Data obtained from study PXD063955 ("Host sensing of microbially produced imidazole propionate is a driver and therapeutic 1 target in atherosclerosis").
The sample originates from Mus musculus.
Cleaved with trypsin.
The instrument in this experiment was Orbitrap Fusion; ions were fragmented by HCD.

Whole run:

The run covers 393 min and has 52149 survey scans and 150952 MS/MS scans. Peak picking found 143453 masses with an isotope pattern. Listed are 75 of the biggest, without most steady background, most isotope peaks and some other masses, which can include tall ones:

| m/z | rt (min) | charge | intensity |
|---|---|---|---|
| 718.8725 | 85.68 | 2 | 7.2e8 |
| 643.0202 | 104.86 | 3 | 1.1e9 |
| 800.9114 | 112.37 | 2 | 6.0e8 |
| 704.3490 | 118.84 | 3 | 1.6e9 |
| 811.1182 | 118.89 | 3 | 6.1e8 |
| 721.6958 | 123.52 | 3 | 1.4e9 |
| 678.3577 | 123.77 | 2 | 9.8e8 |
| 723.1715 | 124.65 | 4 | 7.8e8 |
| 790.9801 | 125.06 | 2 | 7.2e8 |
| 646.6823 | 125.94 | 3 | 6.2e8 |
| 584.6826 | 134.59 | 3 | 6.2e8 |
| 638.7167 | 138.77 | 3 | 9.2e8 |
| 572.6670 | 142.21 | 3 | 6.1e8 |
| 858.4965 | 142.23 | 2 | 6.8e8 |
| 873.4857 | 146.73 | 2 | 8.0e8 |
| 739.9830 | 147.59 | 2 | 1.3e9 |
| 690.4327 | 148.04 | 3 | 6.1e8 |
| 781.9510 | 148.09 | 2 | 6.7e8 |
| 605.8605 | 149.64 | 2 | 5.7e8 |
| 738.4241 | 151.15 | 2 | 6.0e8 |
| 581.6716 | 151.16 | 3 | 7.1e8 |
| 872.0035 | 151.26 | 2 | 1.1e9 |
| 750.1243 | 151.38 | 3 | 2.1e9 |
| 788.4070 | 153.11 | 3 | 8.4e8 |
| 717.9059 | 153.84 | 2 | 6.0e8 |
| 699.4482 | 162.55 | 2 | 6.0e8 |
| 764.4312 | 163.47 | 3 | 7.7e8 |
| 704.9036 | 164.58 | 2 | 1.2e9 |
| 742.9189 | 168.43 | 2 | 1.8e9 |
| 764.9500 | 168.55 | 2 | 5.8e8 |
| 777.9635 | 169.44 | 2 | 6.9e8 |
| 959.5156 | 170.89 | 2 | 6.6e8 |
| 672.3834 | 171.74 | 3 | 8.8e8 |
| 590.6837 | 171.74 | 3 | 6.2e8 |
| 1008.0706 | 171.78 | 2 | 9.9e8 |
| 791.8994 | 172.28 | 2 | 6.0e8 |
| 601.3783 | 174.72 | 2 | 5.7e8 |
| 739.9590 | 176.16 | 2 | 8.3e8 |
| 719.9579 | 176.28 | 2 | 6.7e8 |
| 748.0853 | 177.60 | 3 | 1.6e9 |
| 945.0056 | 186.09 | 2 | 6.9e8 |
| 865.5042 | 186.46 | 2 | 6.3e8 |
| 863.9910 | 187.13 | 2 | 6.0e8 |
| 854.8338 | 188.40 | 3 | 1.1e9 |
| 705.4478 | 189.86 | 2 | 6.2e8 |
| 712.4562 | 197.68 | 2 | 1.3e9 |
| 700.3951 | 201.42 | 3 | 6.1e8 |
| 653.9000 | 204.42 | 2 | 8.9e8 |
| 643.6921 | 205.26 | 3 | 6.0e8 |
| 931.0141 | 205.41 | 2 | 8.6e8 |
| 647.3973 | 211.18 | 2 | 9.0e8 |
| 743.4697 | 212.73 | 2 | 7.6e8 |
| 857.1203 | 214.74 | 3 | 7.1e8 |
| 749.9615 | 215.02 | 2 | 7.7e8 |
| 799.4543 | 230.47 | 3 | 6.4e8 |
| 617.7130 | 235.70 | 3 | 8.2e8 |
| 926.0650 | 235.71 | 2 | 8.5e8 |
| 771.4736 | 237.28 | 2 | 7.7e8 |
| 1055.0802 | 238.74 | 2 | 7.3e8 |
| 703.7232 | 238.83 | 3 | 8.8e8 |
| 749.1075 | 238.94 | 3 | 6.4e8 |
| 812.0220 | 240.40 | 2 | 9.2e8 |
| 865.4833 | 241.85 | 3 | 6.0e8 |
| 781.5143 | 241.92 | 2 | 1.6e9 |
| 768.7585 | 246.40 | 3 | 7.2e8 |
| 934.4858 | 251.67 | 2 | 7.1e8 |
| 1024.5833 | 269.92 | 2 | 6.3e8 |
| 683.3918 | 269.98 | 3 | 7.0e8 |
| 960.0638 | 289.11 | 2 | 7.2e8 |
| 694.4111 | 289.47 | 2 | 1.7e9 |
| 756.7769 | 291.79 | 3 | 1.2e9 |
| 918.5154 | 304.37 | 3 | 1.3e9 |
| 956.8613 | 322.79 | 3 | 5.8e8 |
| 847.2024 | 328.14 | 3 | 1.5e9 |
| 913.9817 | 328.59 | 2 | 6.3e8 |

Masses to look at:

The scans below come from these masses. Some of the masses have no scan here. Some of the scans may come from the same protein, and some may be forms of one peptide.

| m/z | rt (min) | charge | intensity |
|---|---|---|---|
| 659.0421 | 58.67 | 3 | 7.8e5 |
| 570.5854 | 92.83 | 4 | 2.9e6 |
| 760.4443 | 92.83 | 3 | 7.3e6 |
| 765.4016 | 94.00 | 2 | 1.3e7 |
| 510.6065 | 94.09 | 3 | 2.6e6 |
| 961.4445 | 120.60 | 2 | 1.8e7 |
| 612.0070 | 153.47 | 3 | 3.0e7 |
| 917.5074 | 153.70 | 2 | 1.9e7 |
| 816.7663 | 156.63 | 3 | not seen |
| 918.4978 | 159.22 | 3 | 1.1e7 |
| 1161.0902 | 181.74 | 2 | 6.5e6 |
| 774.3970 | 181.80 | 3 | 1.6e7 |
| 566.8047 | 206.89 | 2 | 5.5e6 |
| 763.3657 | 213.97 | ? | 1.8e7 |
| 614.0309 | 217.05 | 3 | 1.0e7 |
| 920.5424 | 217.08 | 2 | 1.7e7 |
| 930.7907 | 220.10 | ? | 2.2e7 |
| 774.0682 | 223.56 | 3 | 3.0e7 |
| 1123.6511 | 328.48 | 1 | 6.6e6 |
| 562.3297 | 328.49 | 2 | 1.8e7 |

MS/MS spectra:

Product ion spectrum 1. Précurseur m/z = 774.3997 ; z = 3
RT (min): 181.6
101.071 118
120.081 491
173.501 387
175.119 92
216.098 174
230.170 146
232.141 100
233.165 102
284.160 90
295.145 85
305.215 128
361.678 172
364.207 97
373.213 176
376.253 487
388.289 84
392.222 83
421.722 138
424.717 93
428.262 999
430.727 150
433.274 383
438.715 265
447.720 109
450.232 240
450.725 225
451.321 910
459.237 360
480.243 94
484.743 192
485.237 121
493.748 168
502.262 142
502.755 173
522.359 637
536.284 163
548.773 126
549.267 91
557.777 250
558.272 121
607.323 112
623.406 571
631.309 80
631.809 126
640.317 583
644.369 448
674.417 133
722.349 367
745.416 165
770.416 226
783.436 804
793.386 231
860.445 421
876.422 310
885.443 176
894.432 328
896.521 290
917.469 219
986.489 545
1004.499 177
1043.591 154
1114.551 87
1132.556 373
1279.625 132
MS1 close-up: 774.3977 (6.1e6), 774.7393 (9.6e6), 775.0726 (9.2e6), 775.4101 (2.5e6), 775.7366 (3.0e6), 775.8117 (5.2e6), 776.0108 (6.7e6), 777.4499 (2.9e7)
Putative peptide: [+304.2071]-AC[+57.0215]ADATLSQITN[+0.9840]NIDPVGR
P(correct): 0.95
Runners-up: none in contention
From: Guanine nucleotide-binding protein G(I)/G(S)/G(T) subunit beta-1 (Gnb1, P62874)
Marked peaks:
101.071 118 <immonium Q>
120.081 491 <unassigned>
173.501 387 <unassigned>
175.119 92 <y1>
216.098 174 <unassigned>
230.170 146 <unassigned>
232.141 100 <y2>
233.165 102 <unassigned>
284.160 90 <unassigned>
295.145 85 <unassigned>
305.215 128 <whole tag>
361.678 172 <unassigned>
364.207 97 <unassigned>
373.213 176 <unassigned>
376.253 487 <b1>
388.289 84 <unassigned>
392.222 83 <unassigned>
421.722 138 <unassigned>
424.717 93 <unassigned>
428.262 999 <y4>
430.727 150 <unassigned>
433.274 383 <unassigned>
438.715 265 <unassigned>
447.720 109 <unassigned>
450.232 240 <unassigned>
450.725 225 <unassigned>
451.321 910 <unassigned>
459.237 360 <unassigned>
480.243 94 <unassigned>
484.743 192 <y9-H2O^2>
485.237 121 <y9-NH3^2>
493.748 168 <y9^2>
502.262 142 <unassigned>
502.755 173 <unassigned>
522.359 637 <unassigned>
536.284 163 <b2>
548.773 126 <unassigned>
549.267 91 <unassigned>
557.777 250 <unassigned>
558.272 121 <unassigned>
607.323 112 <b3>
623.406 571 <unassigned>
631.309 80 <unassigned>
631.809 126 <unassigned>
640.317 583 <unassigned>
644.369 448 <unassigned>
674.417 133 <unassigned>
722.349 367 <b4>
745.416 165 <unassigned>
770.416 226 <y7>
783.436 804 <unassigned>
793.386 231 <b5>
860.445 421 <unassigned>
876.422 310 <b6-H2O>
885.443 176 <y8>
894.432 328 <b6>
896.521 290 <unassigned>
917.469 219 <unassigned>
986.489 545 <y9>
1004.499 177 <unassigned>
1043.591 154 <unassigned>
1114.551 87 <unassigned>
1132.556 373 <unassigned>
1279.625 132 <unassigned>

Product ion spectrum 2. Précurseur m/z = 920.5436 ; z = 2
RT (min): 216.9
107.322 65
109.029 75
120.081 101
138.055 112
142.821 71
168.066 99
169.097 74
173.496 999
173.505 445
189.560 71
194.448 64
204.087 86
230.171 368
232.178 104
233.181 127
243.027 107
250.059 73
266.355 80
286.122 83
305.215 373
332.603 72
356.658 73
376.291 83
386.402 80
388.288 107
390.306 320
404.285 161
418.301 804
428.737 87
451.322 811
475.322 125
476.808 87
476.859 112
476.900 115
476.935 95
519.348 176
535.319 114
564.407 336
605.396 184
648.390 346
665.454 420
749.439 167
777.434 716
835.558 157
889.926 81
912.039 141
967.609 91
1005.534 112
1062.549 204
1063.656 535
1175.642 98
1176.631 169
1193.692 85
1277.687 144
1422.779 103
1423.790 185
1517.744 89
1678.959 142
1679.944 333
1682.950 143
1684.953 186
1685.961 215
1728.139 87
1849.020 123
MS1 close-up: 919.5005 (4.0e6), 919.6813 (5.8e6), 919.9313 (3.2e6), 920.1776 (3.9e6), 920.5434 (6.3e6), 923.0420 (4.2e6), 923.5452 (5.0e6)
Putative peptide: [+304.2071]-ITEEPMGITLK[+304.2071]
P(correct): 0.99
Runners-up: none in contention
From: 55 kDa erythrocyte membrane protein (Mpp1, P70290)
Marked peaks:
107.322 65 <unassigned>
109.029 75 <unassigned>
120.081 101 <unassigned>
138.055 112 <unassigned>
142.821 71 <unassigned>
168.066 99 <unassigned>
169.097 74 <unassigned>
173.496 999 <unassigned>
173.505 445 <unassigned>
189.560 71 <unassigned>
194.448 64 <unassigned>
204.087 86 <unassigned>
230.171 368 <unassigned>
232.178 104 <unassigned>
233.181 127 <unassigned>
243.027 107 <unassigned>
250.059 73 <unassigned>
266.355 80 <unassigned>
286.122 83 <internal-PMG>
305.215 373 <whole tag>
332.603 72 <unassigned>
356.658 73 <unassigned>
376.291 83 <unassigned>
386.402 80 <unassigned>
388.288 107 <unassigned>
390.306 320 <a1>
404.285 161 <unassigned>
418.301 804 <b1>
428.737 87 <unassigned>
451.322 811 <y1>
475.322 125 <unassigned>
476.808 87 <unassigned>
476.859 112 <unassigned>
476.900 115 <unassigned>
476.935 95 <unassigned>
519.348 176 <b2>
535.319 114 <unassigned>
564.407 336 <y2>
605.396 184 <unassigned>
648.390 346 <b3>
665.454 420 <y3>
749.439 167 <a4>
777.434 716 <b4>
835.558 157 <y5>
889.926 81 <unassigned>
912.039 141 <parent-NH3^2>
967.609 91 <unassigned>
1005.534 112 <b6>
1062.549 204 <b7>
1063.656 535 <y7>
1175.642 98 <b8>
1176.631 169 <unassigned>
1193.692 85 <unassigned>
1277.687 144 <unassigned>
1422.779 103 <y10>
1423.790 185 <unassigned>
1517.744 89 <unassigned>
1678.959 142 <unassigned>
1679.944 333 <unassigned>
1682.950 143 <unassigned>
1684.953 186 <unassigned>
1685.961 215 <unassigned>
1728.139 87 <unassigned>
1849.020 123 <unassigned>

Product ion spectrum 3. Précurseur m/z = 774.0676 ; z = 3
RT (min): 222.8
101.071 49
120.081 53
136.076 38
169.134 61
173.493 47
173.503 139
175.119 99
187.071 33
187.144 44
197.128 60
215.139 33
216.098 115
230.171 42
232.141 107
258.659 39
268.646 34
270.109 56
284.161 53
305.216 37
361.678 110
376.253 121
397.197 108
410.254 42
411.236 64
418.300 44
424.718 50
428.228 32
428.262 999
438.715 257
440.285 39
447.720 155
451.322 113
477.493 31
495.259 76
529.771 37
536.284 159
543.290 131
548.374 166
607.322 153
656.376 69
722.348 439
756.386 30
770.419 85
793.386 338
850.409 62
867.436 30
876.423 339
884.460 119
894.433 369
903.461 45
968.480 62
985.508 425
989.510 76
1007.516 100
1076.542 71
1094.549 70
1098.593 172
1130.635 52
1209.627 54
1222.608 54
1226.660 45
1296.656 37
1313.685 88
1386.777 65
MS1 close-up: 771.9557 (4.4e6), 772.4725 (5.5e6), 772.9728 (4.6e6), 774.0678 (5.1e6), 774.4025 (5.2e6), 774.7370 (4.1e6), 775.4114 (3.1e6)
Relative to scan 1, the neutral mass is about 1.00 Da lighter. Recurring here: scan 1's b3, b4, b5, b6, y1, y2, y4 and y7. Shifted by that mass: scan 1's y8 to 884.460, y9 to 985.508.
Putative peptide: [+304.2071]-AC[+57.0215]ADATLSQITNNIDPVGR
P(correct): 0.99
Runners-up: none in contention
From: Guanine nucleotide-binding protein G(I)/G(S)/G(T) subunit beta-1 (Gnb1, P62874)
Marked peaks:
101.071 49 <immonium Q>
120.081 53 <unassigned>
136.076 38 <unassigned>
169.134 61 <internal-PV-CO>
173.493 47 <unassigned>
173.503 139 <unassigned>
175.119 99 <y1>
187.071 33 <internal-AD>
187.144 44 <internal-TL-CO>
197.128 60 <internal-PV>
215.139 33 <internal-TL>
216.098 115 <internal-SQ>
230.171 42 <unassigned>
232.141 107 <y2>
258.659 39 <unassigned>
268.646 34 <unassigned>
270.109 56 <unassigned>
284.161 53 <unassigned>
305.216 37 <whole tag>
361.678 110 <unassigned>
376.253 121 <b1>
397.197 108 <unassigned>
410.254 42 <y4-H2O>
411.236 64 <y4-NH3>
418.300 44 <unassigned>
424.718 50 <unassigned>
428.228 32 <unassigned>
428.262 999 <y4>
438.715 257 <unassigned>
440.285 39 <unassigned>
447.720 155 <unassigned>
451.322 113 <unassigned>
477.493 31 <unassigned>
495.259 76 <unassigned>
529.771 37 <unassigned>
536.284 159 <b2>
543.290 131 <y5>
548.374 166 <unassigned>
607.322 153 <b3>
656.376 69 <y6>
722.348 439 <b4>
756.386 30 <unassigned>
770.419 85 <y7>
793.386 338 <b5>
850.409 62 <unassigned>
867.436 30 <y8-NH3>
876.423 339 <b6-H2O>
884.460 119 <y8>
894.433 369 <b6>
903.461 45 <unassigned>
968.480 62 <y9-NH3>
985.508 425 <y9>
989.510 76 <b7-H2O>
1007.516 100 <b7>
1076.542 71 <b8-H2O>
1094.549 70 <b8>
1098.593 172 <y10>
1130.635 52 <unassigned>
1209.627 54 <y11-NH3>
1222.608 54 <b9>
1226.660 45 <y11>
1296.656 37 <y12-NH3>
1313.685 88 <y12>
1386.777 65 <unassigned>

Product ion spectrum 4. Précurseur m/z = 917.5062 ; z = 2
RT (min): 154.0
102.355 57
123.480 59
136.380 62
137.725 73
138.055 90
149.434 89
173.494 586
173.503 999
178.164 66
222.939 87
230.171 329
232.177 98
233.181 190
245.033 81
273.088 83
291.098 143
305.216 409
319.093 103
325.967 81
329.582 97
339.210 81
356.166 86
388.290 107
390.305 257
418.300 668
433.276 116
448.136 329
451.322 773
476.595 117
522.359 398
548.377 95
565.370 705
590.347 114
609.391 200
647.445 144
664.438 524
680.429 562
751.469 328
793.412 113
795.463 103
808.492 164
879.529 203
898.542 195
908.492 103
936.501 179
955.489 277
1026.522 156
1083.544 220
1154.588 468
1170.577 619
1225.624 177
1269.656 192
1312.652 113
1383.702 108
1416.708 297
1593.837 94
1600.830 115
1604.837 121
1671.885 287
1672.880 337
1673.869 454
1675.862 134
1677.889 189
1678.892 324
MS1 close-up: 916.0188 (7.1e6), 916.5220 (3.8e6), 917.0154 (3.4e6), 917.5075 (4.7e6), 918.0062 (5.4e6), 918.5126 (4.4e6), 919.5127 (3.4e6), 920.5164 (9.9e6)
Putative peptide: [+304.2071]-LFVSGAC[+57.0215]DASAK[+304.2071]
P(correct): 0.99
Runners-up: none in contention
From: Guanine nucleotide-binding protein G(I)/G(S)/G(T) subunit beta-1 (Gnb1, P62874)
Marked peaks:
102.355 57 <unassigned>
123.480 59 <unassigned>
136.380 62 <unassigned>
137.725 73 <unassigned>
138.055 90 <unassigned>
149.434 89 <unassigned>
173.494 586 <unassigned>
173.503 999 <unassigned>
178.164 66 <unassigned>
222.939 87 <unassigned>
230.171 329 <unassigned>
232.177 98 <unassigned>
233.181 190 <unassigned>
245.033 81 <unassigned>
273.088 83 <unassigned>
291.098 143 <unassigned>
305.216 409 <whole tag>
319.093 103 <unassigned>
325.967 81 <unassigned>
329.582 97 <unassigned>
339.210 81 <unassigned>
356.166 86 <unassigned>
388.290 107 <unassigned>
390.305 257 <a1>
418.300 668 <b1>
433.276 116 <unassigned>
448.136 329 <unassigned>
451.322 773 <y1>
476.595 117 <unassigned>
522.359 398 <y2>
548.377 95 <unassigned>
565.370 705 <b2>
590.347 114 <unassigned>
609.391 200 <y3>
647.445 144 <unassigned>
664.438 524 <b3>
680.429 562 <y4>
751.469 328 <b4>
793.412 113 <unassigned>
795.463 103 <y5>
808.492 164 <b5>
879.529 203 <b6>
898.542 195 <unassigned>
908.492 103 <unassigned>
936.501 179 <unassigned>
955.489 277 <y6>
1026.522 156 <y7>
1083.544 220 <y8>
1154.588 468 <b8>
1170.577 619 <y9>
1225.624 177 <b9>
1269.656 192 <y10>
1312.652 113 <b10>
1383.702 108 <b11>
1416.708 297 <y11>
1593.837 94 <unassigned>
1600.830 115 <unassigned>
1604.837 121 <unassigned>
1671.885 287 <unassigned>
1672.880 337 <unassigned>
1673.869 454 <unassigned>
1675.862 134 <unassigned>
1677.889 189 <unassigned>
1678.892 324 <unassigned>

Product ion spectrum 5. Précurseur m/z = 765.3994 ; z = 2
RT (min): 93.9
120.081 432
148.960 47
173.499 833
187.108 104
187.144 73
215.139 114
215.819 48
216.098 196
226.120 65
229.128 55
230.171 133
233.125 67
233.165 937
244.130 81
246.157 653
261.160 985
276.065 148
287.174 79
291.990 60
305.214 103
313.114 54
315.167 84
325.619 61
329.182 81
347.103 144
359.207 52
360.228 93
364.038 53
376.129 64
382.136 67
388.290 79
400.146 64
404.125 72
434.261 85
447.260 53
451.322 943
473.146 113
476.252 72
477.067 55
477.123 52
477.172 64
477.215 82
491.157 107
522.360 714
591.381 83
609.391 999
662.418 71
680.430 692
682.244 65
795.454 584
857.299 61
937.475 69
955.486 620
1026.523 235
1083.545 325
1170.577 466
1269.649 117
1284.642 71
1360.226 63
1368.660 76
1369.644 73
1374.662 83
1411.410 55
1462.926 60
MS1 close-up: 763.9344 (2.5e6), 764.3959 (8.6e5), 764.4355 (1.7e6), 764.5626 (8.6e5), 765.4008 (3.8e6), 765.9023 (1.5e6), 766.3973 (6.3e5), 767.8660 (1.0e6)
Relative to scan 4, this peptide measures about 304.21 Da lighter. Shared peaks include scan 4's y3, y4, y5, y6, y7, y8, y9 and y10. Shifted by that mass: scan 4's b2 to 261.160, b3 to 360.228, b4 to 447.260.
Putative peptide: LFVSGAC[+57.0215]DASAK[+304.2071]
P(correct): 0.99
Runners-up: none in contention
From: Guanine nucleotide-binding protein G(I)/G(S)/G(T) subunit beta-1 (Gnb1, P62874)
Marked peaks:
120.081 432 <immonium F>
148.960 47 <unassigned>
173.499 833 <unassigned>
187.108 104 <internal-VS>
187.144 73 <unassigned>
215.139 114 <unassigned>
215.819 48 <unassigned>
216.098 196 <internal-SGA>
226.120 65 <internal-VSG-H2O>
229.128 55 <unassigned>
230.171 133 <unassigned>
233.125 67 <unassigned>
233.165 937 <a2>
244.130 81 <internal-VSG>
246.157 653 <unassigned>
261.160 985 <b2>
276.065 148 <internal-C[+57.0215]D>
287.174 79 <unassigned>
291.990 60 <unassigned>
305.214 103 <whole tag>
313.114 54 <unassigned>
315.167 84 <internal-VSGA>
325.619 61 <unassigned>
329.182 81 <unassigned>
347.103 144 <internal-AC[+57.0215]D>
359.207 52 <unassigned>
360.228 93 <b3>
364.038 53 <unassigned>
376.129 64 <internal-SGAC[+57.0215]>
382.136 67 <unassigned>
388.290 79 <unassigned>
400.146 64 <unassigned>
404.125 72 <internal-GAC[+57.0215]D>
434.261 85 <unassigned>
447.260 53 <b4>
451.322 943 <y1>
473.146 113 <unassigned>
476.252 72 <unassigned>
477.067 55 <unassigned>
477.123 52 <unassigned>
477.172 64 <unassigned>
477.215 82 <unassigned>
491.157 107 <unassigned>
522.360 714 <y2>
591.381 83 <y3-H2O>
609.391 999 <y3>
662.418 71 <y4-H2O>
680.430 692 <y4>
682.244 65 <unassigned>
795.454 584 <y5>
857.299 61 <unassigned>
937.475 69 <y6-H2O>
955.486 620 <y6>
1026.523 235 <y7>
1083.545 325 <y8>
1170.577 466 <y9>
1269.649 117 <y10>
1284.642 71 <unassigned>
1360.226 63 <unassigned>
1368.660 76 <unassigned>
1369.644 73 <unassigned>
1374.662 83 <unassigned>
1411.410 55 <unassigned>
1462.926 60 <unassigned>

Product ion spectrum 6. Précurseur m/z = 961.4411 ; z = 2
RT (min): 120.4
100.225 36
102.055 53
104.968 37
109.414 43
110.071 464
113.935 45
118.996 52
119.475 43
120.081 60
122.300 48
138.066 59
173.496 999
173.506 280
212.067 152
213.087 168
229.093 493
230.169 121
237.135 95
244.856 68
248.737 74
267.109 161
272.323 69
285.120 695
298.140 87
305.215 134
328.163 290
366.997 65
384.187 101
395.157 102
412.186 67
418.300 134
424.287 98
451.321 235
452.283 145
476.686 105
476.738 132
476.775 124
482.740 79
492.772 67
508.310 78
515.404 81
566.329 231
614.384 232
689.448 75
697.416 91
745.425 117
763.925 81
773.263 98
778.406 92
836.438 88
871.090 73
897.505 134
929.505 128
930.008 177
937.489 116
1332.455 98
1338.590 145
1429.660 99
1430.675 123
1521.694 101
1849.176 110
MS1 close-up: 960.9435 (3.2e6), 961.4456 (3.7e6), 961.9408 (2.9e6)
Putative peptide: no confident match

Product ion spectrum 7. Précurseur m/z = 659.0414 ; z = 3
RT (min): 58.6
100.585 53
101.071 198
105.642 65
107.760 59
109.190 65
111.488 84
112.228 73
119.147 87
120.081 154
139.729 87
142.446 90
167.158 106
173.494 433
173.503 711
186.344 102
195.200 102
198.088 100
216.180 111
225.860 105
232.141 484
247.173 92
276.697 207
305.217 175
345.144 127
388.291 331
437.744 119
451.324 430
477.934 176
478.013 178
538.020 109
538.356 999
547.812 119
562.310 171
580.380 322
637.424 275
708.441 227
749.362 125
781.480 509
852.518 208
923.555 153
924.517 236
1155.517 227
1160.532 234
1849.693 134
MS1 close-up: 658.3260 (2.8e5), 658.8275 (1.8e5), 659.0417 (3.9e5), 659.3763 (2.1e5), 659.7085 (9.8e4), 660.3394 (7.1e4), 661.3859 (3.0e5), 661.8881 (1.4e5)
Putative peptide: K[+304.2071]FQSEQAAGSVSK[+304.2071]
P(correct): 0.90
Runners-up: [+304.2071]-KFQSEQAAGSVSK[+304.2071] (confidence 0.05)
Too few site-determining ions to place the modification firmly.
From: Mitochondrial fission 1 protein (Fis1, Q9CQ92)
Marked peaks (best match):
100.585 53 <unassigned>
101.071 198 <immonium Q>
105.642 65 <unassigned>
107.760 59 <unassigned>
109.190 65 <unassigned>
111.488 84 <unassigned>
112.228 73 <unassigned>
119.147 87 <unassigned>
120.081 154 <immonium F>
139.729 87 <unassigned>
142.446 90 <unassigned>
167.158 106 <unassigned>
173.494 433 <unassigned>
173.503 711 <unassigned>
186.344 102 <unassigned>
195.200 102 <unassigned>
198.088 100 <unassigned>
216.180 111 <unassigned>
225.860 105 <unassigned>
232.141 484 <unassigned>
247.173 92 <unassigned>
276.697 207 <unassigned>
305.217 175 <whole tag>
345.144 127 <internal-QSE>
388.291 331 <unassigned>
437.744 119 <unassigned>
451.324 430 <y1>
477.934 176 <unassigned>
478.013 178 <unassigned>
538.020 109 <unassigned>
538.356 999 <y2>
547.812 119 <unassigned>
562.310 171 <b7^2>
580.380 322 <b2>
637.424 275 <y3>
708.441 227 <b3>
749.362 125 <unassigned>
781.480 509 <y5>
852.518 208 <y6>
923.555 153 <y7>
924.517 236 <b5>
1155.517 227 <unassigned>
1160.532 234 <unassigned>
1849.693 134 <unassigned>

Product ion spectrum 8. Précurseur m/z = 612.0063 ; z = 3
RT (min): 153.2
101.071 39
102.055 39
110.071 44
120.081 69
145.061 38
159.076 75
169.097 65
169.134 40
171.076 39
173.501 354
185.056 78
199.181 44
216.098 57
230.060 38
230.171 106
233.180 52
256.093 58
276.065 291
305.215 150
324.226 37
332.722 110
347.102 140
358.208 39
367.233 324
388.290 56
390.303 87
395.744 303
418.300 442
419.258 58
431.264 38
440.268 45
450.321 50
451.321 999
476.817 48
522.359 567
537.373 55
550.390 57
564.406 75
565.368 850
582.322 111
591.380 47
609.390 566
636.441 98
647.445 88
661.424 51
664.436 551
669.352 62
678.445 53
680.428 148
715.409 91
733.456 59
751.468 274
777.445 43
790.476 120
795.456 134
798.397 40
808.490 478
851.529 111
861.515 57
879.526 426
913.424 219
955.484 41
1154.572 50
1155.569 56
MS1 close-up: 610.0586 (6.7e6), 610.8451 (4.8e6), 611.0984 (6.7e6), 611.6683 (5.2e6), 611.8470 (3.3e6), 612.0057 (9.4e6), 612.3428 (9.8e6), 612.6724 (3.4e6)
The same neutral mass as scan 4, in a different charge state. Shared peaks include scan 4's b5, b6, y1, y2, y3, y4, y5 and y6.
Putative peptide: [+304.2071]-LFVSGAC[+57.0215]DASAK[+304.2071]
P(correct): 0.99
Runners-up: none in contention
From: Guanine nucleotide-binding protein G(I)/G(S)/G(T) subunit beta-1 (Gnb1, P62874)
Marked peaks:
101.071 39 <unassigned>
102.055 39 <unassigned>
110.071 44 <unassigned>
120.081 69 <immonium F>
145.061 38 <internal-SG>
159.076 75 <internal-AS>
169.097 65 <unassigned>
169.134 40 <unassigned>
171.076 39 <unassigned>
173.501 354 <unassigned>
185.056 78 <unassigned>
199.181 44 <unassigned>
216.098 57 <internal-SGA>
230.060 38 <unassigned>
230.171 106 <unassigned>
233.180 52 <unassigned>
256.093 58 <unassigned>
276.065 291 <internal-C[+57.0215]D>
305.215 150 <whole tag>
324.226 37 <unassigned>
332.722 110 <unassigned>
347.102 140 <internal-AC[+57.0215]D>
358.208 39 <unassigned>
367.233 324 <unassigned>
388.290 56 <unassigned>
390.303 87 <a1>
395.744 303 <unassigned>
418.300 442 <b1>
419.258 58 <unassigned>
431.264 38 <unassigned>
440.268 45 <unassigned>
450.321 50 <unassigned>
451.321 999 <y1>
476.817 48 <unassigned>
522.359 567 <y2>
537.373 55 <a2>
550.390 57 <unassigned>
564.406 75 <unassigned>
565.368 850 <b2>
582.322 111 <unassigned>
591.380 47 <y3-H2O>
609.390 566 <y3>
636.441 98 <a3>
647.445 88 <unassigned>
661.424 51 <unassigned>
664.436 551 <b3>
669.352 62 <unassigned>
678.445 53 <unassigned>
680.428 148 <y4>
715.409 91 <unassigned>
733.456 59 <b4-H2O>
751.468 274 <b4>
777.445 43 <y5-H2O>
790.476 120 <b5-H2O>
795.456 134 <y5>
798.397 40 <unassigned>
808.490 478 <b5>
851.529 111 <a6>
861.515 57 <b6-H2O>
879.526 426 <b6>
913.424 219 <unassigned>
955.484 41 <y6>
1154.572 50 <unassigned>
1155.569 56 <unassigned>
Further peaks fit a co-eluting peptide: [+304.2071]-NYSEDLENLK[+304.2071], charge 3, m/z 611.67; its peaks: y2 (564.406), b2 (582.322), b3 (669.352), y3 (678.445), b4 (798.397), b5 (913.424)

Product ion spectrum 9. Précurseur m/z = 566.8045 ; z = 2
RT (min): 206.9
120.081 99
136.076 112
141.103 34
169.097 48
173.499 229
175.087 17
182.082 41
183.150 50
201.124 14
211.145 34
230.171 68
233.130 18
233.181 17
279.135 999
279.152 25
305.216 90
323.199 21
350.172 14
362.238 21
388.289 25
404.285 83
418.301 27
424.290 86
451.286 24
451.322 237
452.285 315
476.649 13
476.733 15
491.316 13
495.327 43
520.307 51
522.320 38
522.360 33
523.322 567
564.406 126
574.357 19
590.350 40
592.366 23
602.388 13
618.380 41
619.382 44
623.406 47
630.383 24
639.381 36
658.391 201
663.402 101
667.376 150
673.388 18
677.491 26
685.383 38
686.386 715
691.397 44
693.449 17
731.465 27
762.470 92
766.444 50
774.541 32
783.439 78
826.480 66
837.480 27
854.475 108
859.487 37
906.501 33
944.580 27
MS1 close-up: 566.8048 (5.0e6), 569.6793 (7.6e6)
Putative peptide: [+304.2071]-FAYPAPY
P(correct): 0.95
Runners-up: none in contention
From: 55 kDa erythrocyte membrane protein (Mpp1, P70290)
Marked peaks:
120.081 99 <immonium F>
136.076 112 <immonium Y>
141.103 34 <internal-PA-CO>
169.097 48 <internal-PA>
173.499 229 <unassigned>
175.087 17 <unassigned>
182.082 41 <y1>
183.150 50 <unassigned>
201.124 14 <unassigned>
211.145 34 <unassigned>
230.171 68 <unassigned>
233.130 18 <unassigned>
233.181 17 <unassigned>
279.135 999 <y2>
279.152 25 <unassigned>
305.216 90 <whole tag>
323.199 21 <unassigned>
350.172 14 <y3>
362.238 21 <unassigned>
388.289 25 <unassigned>
404.285 83 <unassigned>
418.301 27 <unassigned>
424.290 86 <a1>
451.286 24 <unassigned>
451.322 237 <unassigned>
452.285 315 <b1>
476.649 13 <unassigned>
476.733 15 <unassigned>
491.316 13 <unassigned>
495.327 43 <a2>
520.307 51 <unassigned>
522.320 38 <unassigned>
522.360 33 <unassigned>
523.322 567 <b2>
564.406 126 <unassigned>
574.357 19 <unassigned>
590.350 40 <unassigned>
592.366 23 <unassigned>
602.388 13 <unassigned>
618.380 41 <unassigned>
619.382 44 <unassigned>
623.406 47 <unassigned>
630.383 24 <unassigned>
639.381 36 <unassigned>
658.391 201 <a3>
663.402 101 <unassigned>
667.376 150 <unassigned>
673.388 18 <unassigned>
677.491 26 <unassigned>
685.383 38 <unassigned>
686.386 715 <b3>
691.397 44 <unassigned>
693.449 17 <unassigned>
731.465 27 <unassigned>
762.470 92 <unassigned>
766.444 50 <unassigned>
774.541 32 <unassigned>
783.439 78 <b4>
826.480 66 <a5>
837.480 27 <unassigned>
854.475 108 <b5>
859.487 37 <unassigned>
906.501 33 <unassigned>
944.580 27 <unassigned>

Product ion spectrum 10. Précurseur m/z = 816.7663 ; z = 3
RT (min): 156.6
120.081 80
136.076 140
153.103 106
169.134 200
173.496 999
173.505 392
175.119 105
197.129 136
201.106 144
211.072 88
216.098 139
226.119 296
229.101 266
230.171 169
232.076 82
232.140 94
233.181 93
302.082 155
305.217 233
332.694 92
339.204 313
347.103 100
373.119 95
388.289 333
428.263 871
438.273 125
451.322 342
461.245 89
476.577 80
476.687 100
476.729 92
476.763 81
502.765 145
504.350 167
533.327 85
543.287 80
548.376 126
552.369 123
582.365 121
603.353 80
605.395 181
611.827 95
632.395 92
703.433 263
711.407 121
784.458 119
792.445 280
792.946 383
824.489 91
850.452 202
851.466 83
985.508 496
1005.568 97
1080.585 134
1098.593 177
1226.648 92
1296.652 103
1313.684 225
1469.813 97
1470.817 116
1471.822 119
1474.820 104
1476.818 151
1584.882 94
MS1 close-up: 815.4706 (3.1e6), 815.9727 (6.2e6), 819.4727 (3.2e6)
Compared with scan 3, this peptide measures about 128.10 Da heavier. Recurring here: that scan's y1, y2, y4, y5, y9, y10, y11 and y12. Shifted by that mass: that scan's b1 to 504.350 (b2 here), b4 to 850.452 (b5 here).
Putative peptide: K[+304.2071]AC[+57.0215]ADATLSQITNNIDPVGR
P(correct): 0.55
Runners-up: [+304.2071]-KAC[+57.0215]ADATLSQITNNIDPVGR (confidence 0.40)
Too few site-determining ions to place the modification firmly.
From: Guanine nucleotide-binding protein G(I)/G(S)/G(T) subunit beta-1 (Gnb1, P62874)
Marked peaks (best match):
120.081 80 <unassigned>
136.076 140 <unassigned>
153.103 106 <unassigned>
169.134 200 <unassigned>
173.496 999 <unassigned>
173.505 392 <unassigned>
175.119 105 <y1>
197.129 136 <unassigned>
201.106 144 <unassigned>
211.072 88 <unassigned>
216.098 139 <unassigned>
226.119 296 <unassigned>
229.101 266 <unassigned>
230.171 169 <unassigned>
232.076 82 <unassigned>
232.140 94 <y2>
233.181 93 <unassigned>
302.082 155 <unassigned>
305.217 233 <whole tag>
332.694 92 <b3^2>
339.204 313 <unassigned>
347.103 100 <internal-C[+57.0215]AD>
373.119 95 <unassigned>
388.289 333 <unassigned>
428.263 871 <y4>
438.273 125 <unassigned>
451.322 342 <unassigned>
461.245 89 <b6^2>
476.577 80 <unassigned>
476.687 100 <unassigned>
476.729 92 <unassigned>
476.763 81 <unassigned>
502.765 145 <b7-H2O^2>
504.350 167 <b2>
533.327 85 <unassigned>
543.287 80 <y5>
548.376 126 <unassigned>
552.369 123 <unassigned>
582.365 121 <unassigned>
603.353 80 <unassigned>
605.395 181 <unassigned>
611.827 95 <b9^2>
632.395 92 <unassigned>
703.433 263 <unassigned>
711.407 121 <unassigned>
784.458 119 <unassigned>
792.445 280 <unassigned>
792.946 383 <unassigned>
824.489 91 <unassigned>
850.452 202 <b5>
851.466 83 <unassigned>
985.508 496 <y9>
1005.568 97 <unassigned>
1080.585 134 <y10-H2O>
1098.593 177 <y10>
1226.648 92 <y11>
1296.652 103 <y12-NH3>
1313.684 225 <y12>
1469.813 97 <unassigned>
1470.817 116 <unassigned>
1471.822 119 <unassigned>
1474.820 104 <unassigned>
1476.818 151 <unassigned>
1584.882 94 <unassigned>

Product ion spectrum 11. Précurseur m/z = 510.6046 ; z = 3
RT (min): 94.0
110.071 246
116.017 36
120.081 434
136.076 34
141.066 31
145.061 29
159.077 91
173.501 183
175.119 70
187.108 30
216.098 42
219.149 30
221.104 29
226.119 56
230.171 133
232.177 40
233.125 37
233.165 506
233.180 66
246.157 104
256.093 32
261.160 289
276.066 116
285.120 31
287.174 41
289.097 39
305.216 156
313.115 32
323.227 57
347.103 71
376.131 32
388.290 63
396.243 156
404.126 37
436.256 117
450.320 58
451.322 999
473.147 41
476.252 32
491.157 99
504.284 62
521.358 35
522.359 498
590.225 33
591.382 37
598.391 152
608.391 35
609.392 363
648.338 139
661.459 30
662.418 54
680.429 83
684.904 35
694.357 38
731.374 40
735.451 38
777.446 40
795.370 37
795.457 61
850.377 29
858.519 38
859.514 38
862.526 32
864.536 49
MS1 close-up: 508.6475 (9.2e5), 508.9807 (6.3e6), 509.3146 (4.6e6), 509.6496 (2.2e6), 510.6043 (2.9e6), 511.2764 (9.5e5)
Same neutral mass as scan 5, at another charge and at about the same time. Shared peaks include that scan's b2, y1, y2, y3, y4 and y5.
Putative peptide: LFVSGAC[+57.0215]DASAK[+304.2071]
P(correct): 0.99
Runners-up: none in contention
From: Guanine nucleotide-binding protein G(I)/G(S)/G(T) subunit beta-1 (Gnb1, P62874)
Marked peaks:
110.071 246 <unassigned>
116.017 36 <unassigned>
120.081 434 <immonium F>
136.076 34 <unassigned>
141.066 31 <internal-AS-H2O>
145.061 29 <internal-SG>
159.077 91 <internal-AS>
173.501 183 <unassigned>
175.119 70 <unassigned>
187.108 30 <internal-VS>
216.098 42 <internal-SGA>
219.149 30 <unassigned>
221.104 29 <unassigned>
226.119 56 <unassigned>
230.171 133 <unassigned>
232.177 40 <unassigned>
233.125 37 <unassigned>
233.165 506 <a2>
233.180 66 <unassigned>
246.157 104 <unassigned>
256.093 32 <unassigned>
261.160 289 <b2>
276.066 116 <internal-C[+57.0215]D>
285.120 31 <unassigned>
287.174 41 <unassigned>
289.097 39 <internal-GAC[+57.0215]>
305.216 156 <whole tag>
313.115 32 <unassigned>
323.227 57 <unassigned>
347.103 71 <internal-AC[+57.0215]D>
376.131 32 <internal-SGAC[+57.0215]>
388.290 63 <unassigned>
396.243 156 <unassigned>
404.126 37 <internal-GAC[+57.0215]D>
436.256 117 <unassigned>
450.320 58 <unassigned>
451.322 999 <y1>
473.147 41 <unassigned>
476.252 32 <unassigned>
491.157 99 <unassigned>
504.284 62 <b5>
521.358 35 <unassigned>
522.359 498 <y2>
590.225 33 <unassigned>
591.382 37 <y3-H2O>
598.391 152 <unassigned>
608.391 35 <unassigned>
609.392 363 <y3>
648.338 139 <unassigned>
661.459 30 <unassigned>
662.418 54 <y4-H2O>
680.429 83 <y4>
684.904 35 <unassigned>
694.357 38 <unassigned>
731.374 40 <unassigned>
735.451 38 <unassigned>
777.446 40 <y5-H2O>
795.370 37 <unassigned>
795.457 61 <y5>
850.377 29 <b8>
858.519 38 <unassigned>
859.514 38 <unassigned>
862.526 32 <unassigned>
864.536 49 <unassigned>

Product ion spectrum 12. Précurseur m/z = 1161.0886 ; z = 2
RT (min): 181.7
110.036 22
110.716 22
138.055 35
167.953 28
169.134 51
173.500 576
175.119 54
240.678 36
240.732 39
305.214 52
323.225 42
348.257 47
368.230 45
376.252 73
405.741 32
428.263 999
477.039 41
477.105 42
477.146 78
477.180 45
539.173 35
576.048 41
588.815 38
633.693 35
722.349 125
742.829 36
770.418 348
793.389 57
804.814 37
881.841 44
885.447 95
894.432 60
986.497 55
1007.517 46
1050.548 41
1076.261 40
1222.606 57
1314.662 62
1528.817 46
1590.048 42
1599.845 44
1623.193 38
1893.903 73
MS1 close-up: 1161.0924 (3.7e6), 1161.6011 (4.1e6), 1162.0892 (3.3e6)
Same neutral mass as scan 1, in a different charge state and at about the same time. The peaks in common include that scan's b4, b5, b6, y1, y4, y7, y8 and y9.
Putative peptide: [+304.2071]-AC[+57.0215]ADATLSQITN[+0.9840]NIDPVGR
P(correct): 0.98
Runners-up: none in contention
From: Guanine nucleotide-binding protein G(I)/G(S)/G(T) subunit beta-1 (Gnb1, P62874)
Marked peaks:
110.036 22 <unassigned>
110.716 22 <unassigned>
138.055 35 <unassigned>
167.953 28 <unassigned>
169.134 51 <unassigned>
173.500 576 <unassigned>
175.119 54 <y1>
240.678 36 <unassigned>
240.732 39 <unassigned>
305.214 52 <whole tag>
323.225 42 <unassigned>
348.257 47 <a1>
368.230 45 <unassigned>
376.252 73 <b1>
405.741 32 <unassigned>
428.263 999 <y4>
477.039 41 <unassigned>
477.105 42 <unassigned>
477.146 78 <unassigned>
477.180 45 <unassigned>
539.173 35 <unassigned>
576.048 41 <unassigned>
588.815 38 <unassigned>
633.693 35 <unassigned>
722.349 125 <b4>
742.829 36 <unassigned>
770.418 348 <y7>
793.389 57 <b5>
804.814 37 <unassigned>
881.841 44 <unassigned>
885.447 95 <y8>
894.432 60 <b6>
986.497 55 <y9>
1007.517 46 <b7>
1050.548 41 <unassigned>
1076.261 40 <unassigned>
1222.606 57 <b9>
1314.662 62 <y12>
1528.817 46 <y14>
1590.048 42 <unassigned>
1599.845 44 <y15>
1623.193 38 <unassigned>
1893.903 73 <b15>

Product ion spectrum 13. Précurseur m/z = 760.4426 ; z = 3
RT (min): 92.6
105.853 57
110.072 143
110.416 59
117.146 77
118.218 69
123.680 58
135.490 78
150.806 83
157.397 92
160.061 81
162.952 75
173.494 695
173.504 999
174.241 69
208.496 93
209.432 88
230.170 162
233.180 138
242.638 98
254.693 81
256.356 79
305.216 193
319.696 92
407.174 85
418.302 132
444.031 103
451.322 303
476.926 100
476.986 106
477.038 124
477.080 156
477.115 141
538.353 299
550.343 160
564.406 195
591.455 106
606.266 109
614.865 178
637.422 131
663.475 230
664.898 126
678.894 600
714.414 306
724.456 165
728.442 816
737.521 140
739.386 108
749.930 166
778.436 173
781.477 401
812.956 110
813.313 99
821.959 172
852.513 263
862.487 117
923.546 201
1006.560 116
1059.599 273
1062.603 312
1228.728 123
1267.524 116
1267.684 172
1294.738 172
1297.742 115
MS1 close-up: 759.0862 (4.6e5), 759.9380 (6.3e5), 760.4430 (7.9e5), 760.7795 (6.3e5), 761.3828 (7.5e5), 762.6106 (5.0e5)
Relative to scan 7, the neutral mass is about 304.20 Da heavier. The peaks in common include that scan's y1, y2, y3, y5, y6 and y7. Moved by the same mass, divided by the ion's charge: that scan's b5 to 1228.728, b7^2 to 714.414.
Putative peptide: [+304.2071]-K[+304.2071]FQSEQAAGSVSK[+304.2071]
P(correct): 0.99
Runners-up: none in contention
From: Mitochondrial fission 1 protein (Fis1, Q9CQ92)
Marked peaks:
105.853 57 <unassigned>
110.072 143 <unassigned>
110.416 59 <unassigned>
117.146 77 <unassigned>
118.218 69 <unassigned>
123.680 58 <unassigned>
135.490 78 <unassigned>
150.806 83 <unassigned>
157.397 92 <unassigned>
160.061 81 <unassigned>
162.952 75 <unassigned>
173.494 695 <unassigned>
173.504 999 <unassigned>
174.241 69 <unassigned>
208.496 93 <unassigned>
209.432 88 <unassigned>
230.170 162 <unassigned>
233.180 138 <unassigned>
242.638 98 <unassigned>
254.693 81 <unassigned>
256.356 79 <unassigned>
305.216 193 <whole tag>
319.696 92 <unassigned>
407.174 85 <unassigned>
418.302 132 <unassigned>
444.031 103 <unassigned>
451.322 303 <y1>
476.926 100 <unassigned>
476.986 106 <unassigned>
477.038 124 <unassigned>
477.080 156 <unassigned>
477.115 141 <unassigned>
538.353 299 <y2>
550.343 160 <b4^2>
564.406 195 <unassigned>
591.455 106 <unassigned>
606.266 109 <unassigned>
614.865 178 <b5^2>
637.422 131 <y3>
663.475 230 <unassigned>
664.898 126 <unassigned>
678.894 600 <b6^2>
714.414 306 <b7^2>
724.456 165 <y4>
728.442 816 <unassigned>
737.521 140 <b1>
739.386 108 <unassigned>
749.930 166 <b8^2>
778.436 173 <b9^2>
781.477 401 <y5>
812.956 110 <b10-H2O^2>
813.313 99 <unassigned>
821.959 172 <b10^2>
852.513 263 <y6>
862.487 117 <b11-H2O^2>
923.546 201 <y7>
1006.560 116 <unassigned>
1059.599 273 <unassigned>
1062.603 312 <unassigned>
1228.728 123 <b5>
1267.524 116 <unassigned>
1267.684 172 <y10>
1294.738 172 <unassigned>
1297.742 115 <unassigned>

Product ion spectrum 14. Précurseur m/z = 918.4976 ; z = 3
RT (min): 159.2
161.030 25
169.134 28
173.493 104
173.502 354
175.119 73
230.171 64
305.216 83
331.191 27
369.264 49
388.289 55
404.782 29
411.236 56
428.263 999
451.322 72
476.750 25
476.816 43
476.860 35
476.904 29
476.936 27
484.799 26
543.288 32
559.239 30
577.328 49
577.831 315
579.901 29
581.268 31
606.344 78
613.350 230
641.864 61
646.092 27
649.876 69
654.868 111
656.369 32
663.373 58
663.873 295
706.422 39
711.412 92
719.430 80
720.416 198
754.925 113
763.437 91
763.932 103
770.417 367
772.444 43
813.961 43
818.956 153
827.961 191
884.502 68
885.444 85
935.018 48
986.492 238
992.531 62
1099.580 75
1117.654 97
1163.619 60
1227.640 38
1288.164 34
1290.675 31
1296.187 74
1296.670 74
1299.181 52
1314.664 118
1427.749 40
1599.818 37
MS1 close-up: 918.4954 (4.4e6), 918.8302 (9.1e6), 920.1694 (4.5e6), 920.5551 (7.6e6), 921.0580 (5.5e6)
Against scan 1, the neutral mass is about 432.29 Da heavier. The peaks in common include scan 1's y1, y4, y7, y8 and y9.
Putative peptide: [+304.2071]-K[+304.2071]AC[+57.0215]ADATLSQITN[+0.9840]NIDPVGR
P(correct): 0.98
Runners-up: none in contention
From: Guanine nucleotide-binding protein G(I)/G(S)/G(T) subunit beta-1 (Gnb1, P62874)
Marked peaks:
161.030 25 <unassigned>
169.134 28 <unassigned>
173.493 104 <unassigned>
173.502 354 <unassigned>
175.119 73 <y1>
230.171 64 <unassigned>
305.216 83 <whole tag>
331.191 27 <unassigned>
369.264 49 <b1^2>
388.289 55 <unassigned>
404.782 29 <b2^2>
411.236 56 <y4-NH3>
428.263 999 <y4>
451.322 72 <unassigned>
476.750 25 <unassigned>
476.816 43 <unassigned>
476.860 35 <unassigned>
476.904 29 <unassigned>
476.936 27 <unassigned>
484.799 26 <b3^2>
543.288 32 <y5>
559.239 30 <unassigned>
577.328 49 <unassigned>
577.831 315 <b5^2>
579.901 29 <unassigned>
581.268 31 <unassigned>
606.344 78 <unassigned>
613.350 230 <b6^2>
641.864 61 <unassigned>
646.092 27 <unassigned>
649.876 69 <unassigned>
654.868 111 <b7-H2O^2>
656.369 32 <y6>
663.373 58 <unassigned>
663.873 295 <b7^2>
706.422 39 <unassigned>
711.412 92 <b8-H2O^2>
719.430 80 <unassigned>
720.416 198 <b8^2>
754.925 113 <b9-H2O^2>
763.437 91 <unassigned>
763.932 103 <b9^2>
770.417 367 <y7>
772.444 43 <unassigned>
813.961 43 <unassigned>
818.956 153 <b10-H2O^2>
827.961 191 <b10^2>
884.502 68 <b11^2>
885.444 85 <y8>
935.018 48 <b12^2>
986.492 238 <y9>
992.531 62 <b13^2>
1099.580 75 <y10>
1117.654 97 <unassigned>
1163.619 60 <b16^2>
1227.640 38 <y11>
1288.164 34 <unassigned>
1290.675 31 <unassigned>
1296.187 74 <unassigned>
1296.670 74 <y12-H2O>
1299.181 52 <unassigned>
1314.664 118 <y12>
1427.749 40 <y13>
1599.818 37 <y15>

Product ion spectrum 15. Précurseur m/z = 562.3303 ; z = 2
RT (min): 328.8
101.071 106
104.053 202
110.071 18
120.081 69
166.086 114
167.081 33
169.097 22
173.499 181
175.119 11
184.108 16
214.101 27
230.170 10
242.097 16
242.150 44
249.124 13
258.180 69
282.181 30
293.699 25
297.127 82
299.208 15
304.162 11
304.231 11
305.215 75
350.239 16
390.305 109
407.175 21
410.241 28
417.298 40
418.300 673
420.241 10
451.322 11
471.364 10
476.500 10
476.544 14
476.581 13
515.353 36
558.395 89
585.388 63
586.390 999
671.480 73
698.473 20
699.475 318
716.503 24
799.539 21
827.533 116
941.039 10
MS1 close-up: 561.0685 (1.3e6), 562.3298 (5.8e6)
Putative peptide: [+304.2071]-LPALQMF
P(correct): 0.99
Runners-up: none in contention
From: 55 kDa erythrocyte membrane protein (Mpp1, P70290)
Marked peaks:
101.071 106 <immonium Q>
104.053 202 <immonium M>
110.071 18 <unassigned>
120.081 69 <immonium F>
166.086 114 <y1>
167.081 33 <unassigned>
169.097 22 <internal-PA>
173.499 181 <unassigned>
175.119 11 <unassigned>
184.108 16 <unassigned>
214.101 27 <unassigned>
230.170 10 <unassigned>
242.097 16 <unassigned>
242.150 44 <internal-LQ>
249.124 13 <unassigned>
258.180 69 <unassigned>
282.181 30 <internal-PAL>
293.699 25 <unassigned>
297.127 82 <y2>
299.208 15 <unassigned>
304.162 11 <unassigned>
304.231 11 <unassigned>
305.215 75 <whole tag>
350.239 16 <unassigned>
390.305 109 <a1>
407.175 21 <y3-H2O>
410.241 28 <internal-PALQ>
417.298 40 <unassigned>
418.300 673 <b1>
420.241 10 <unassigned>
451.322 11 <unassigned>
471.364 10 <unassigned>
476.500 10 <unassigned>
476.544 14 <unassigned>
476.581 13 <unassigned>
515.353 36 <b2>
558.395 89 <a3>
585.388 63 <unassigned>
586.390 999 <b3>
671.480 73 <a4>
698.473 20 <unassigned>
699.475 318 <b4>
716.503 24 <unassigned>
799.539 21 <a5>
827.533 116 <b5>
941.039 10 <unassigned>

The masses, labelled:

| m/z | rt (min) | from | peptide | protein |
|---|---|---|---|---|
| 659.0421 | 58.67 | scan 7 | K[+304.2071]FQSEQAAGSVSK[+304.2071] (site uncertain) | Fis1 |
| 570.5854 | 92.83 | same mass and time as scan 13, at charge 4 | [+304.2071]-K[+304.2071]FQSEQAAGSVSK[+304.2071] | Fis1 |
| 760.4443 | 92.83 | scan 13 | [+304.2071]-K[+304.2071]FQSEQAAGSVSK[+304.2071] | Fis1 |
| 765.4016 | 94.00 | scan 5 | LFVSGAC[+57.0215]DASAK[+304.2071] | Gnb1 |
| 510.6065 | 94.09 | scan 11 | LFVSGAC[+57.0215]DASAK[+304.2071] | Gnb1 |
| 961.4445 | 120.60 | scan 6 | unknown | - |
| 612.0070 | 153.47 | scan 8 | [+304.2071]-LFVSGAC[+57.0215]DASAK[+304.2071] | Gnb1 |
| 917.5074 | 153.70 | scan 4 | [+304.2071]-LFVSGAC[+57.0215]DASAK[+304.2071] | Gnb1 |
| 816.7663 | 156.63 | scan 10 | K[+304.2071]AC[+57.0215]ADATLSQITNNIDPVGR (site uncertain) | Gnb1 |
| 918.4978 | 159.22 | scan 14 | [+304.2071]-K[+304.2071]AC[+57.0215]ADATLSQITN[+0.9840]NIDPVGR | Gnb1 |
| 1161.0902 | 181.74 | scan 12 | [+304.2071]-AC[+57.0215]ADATLSQITN[+0.9840]NIDPVGR | Gnb1 |
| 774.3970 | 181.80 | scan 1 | [+304.2071]-AC[+57.0215]ADATLSQITN[+0.9840]NIDPVGR | Gnb1 |
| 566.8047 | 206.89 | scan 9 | [+304.2071]-FAYPAPY | Mpp1 |
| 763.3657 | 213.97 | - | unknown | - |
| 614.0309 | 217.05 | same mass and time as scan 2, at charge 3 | [+304.2071]-ITEEPMGITLK[+304.2071] | Mpp1 |
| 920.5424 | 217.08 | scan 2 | [+304.2071]-ITEEPMGITLK[+304.2071] | Mpp1 |
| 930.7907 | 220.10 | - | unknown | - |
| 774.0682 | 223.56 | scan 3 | [+304.2071]-AC[+57.0215]ADATLSQITNNIDPVGR | Gnb1 |
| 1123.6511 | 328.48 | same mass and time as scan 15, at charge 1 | [+304.2071]-LPALQMF | Mpp1 |
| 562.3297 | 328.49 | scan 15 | [+304.2071]-LPALQMF | Mpp1 |

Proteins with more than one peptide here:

- Scans 1, 3, 4, 5, 8, 10, 11, 12 and 14: 3 peptides of Guanine nucleotide-binding protein G(I)/G(S)/G(T) subunit beta-1 (Gnb1, P62874). These scans cover residues 23-42 and 198-209 of its 340 residues.
- Scans 2, 9 and 15: 3 peptides of 55 kDa erythrocyte membrane protein (Mpp1, P70290). These scans cover residues 77-87, 156-162 and 310-316 of its 466 residues.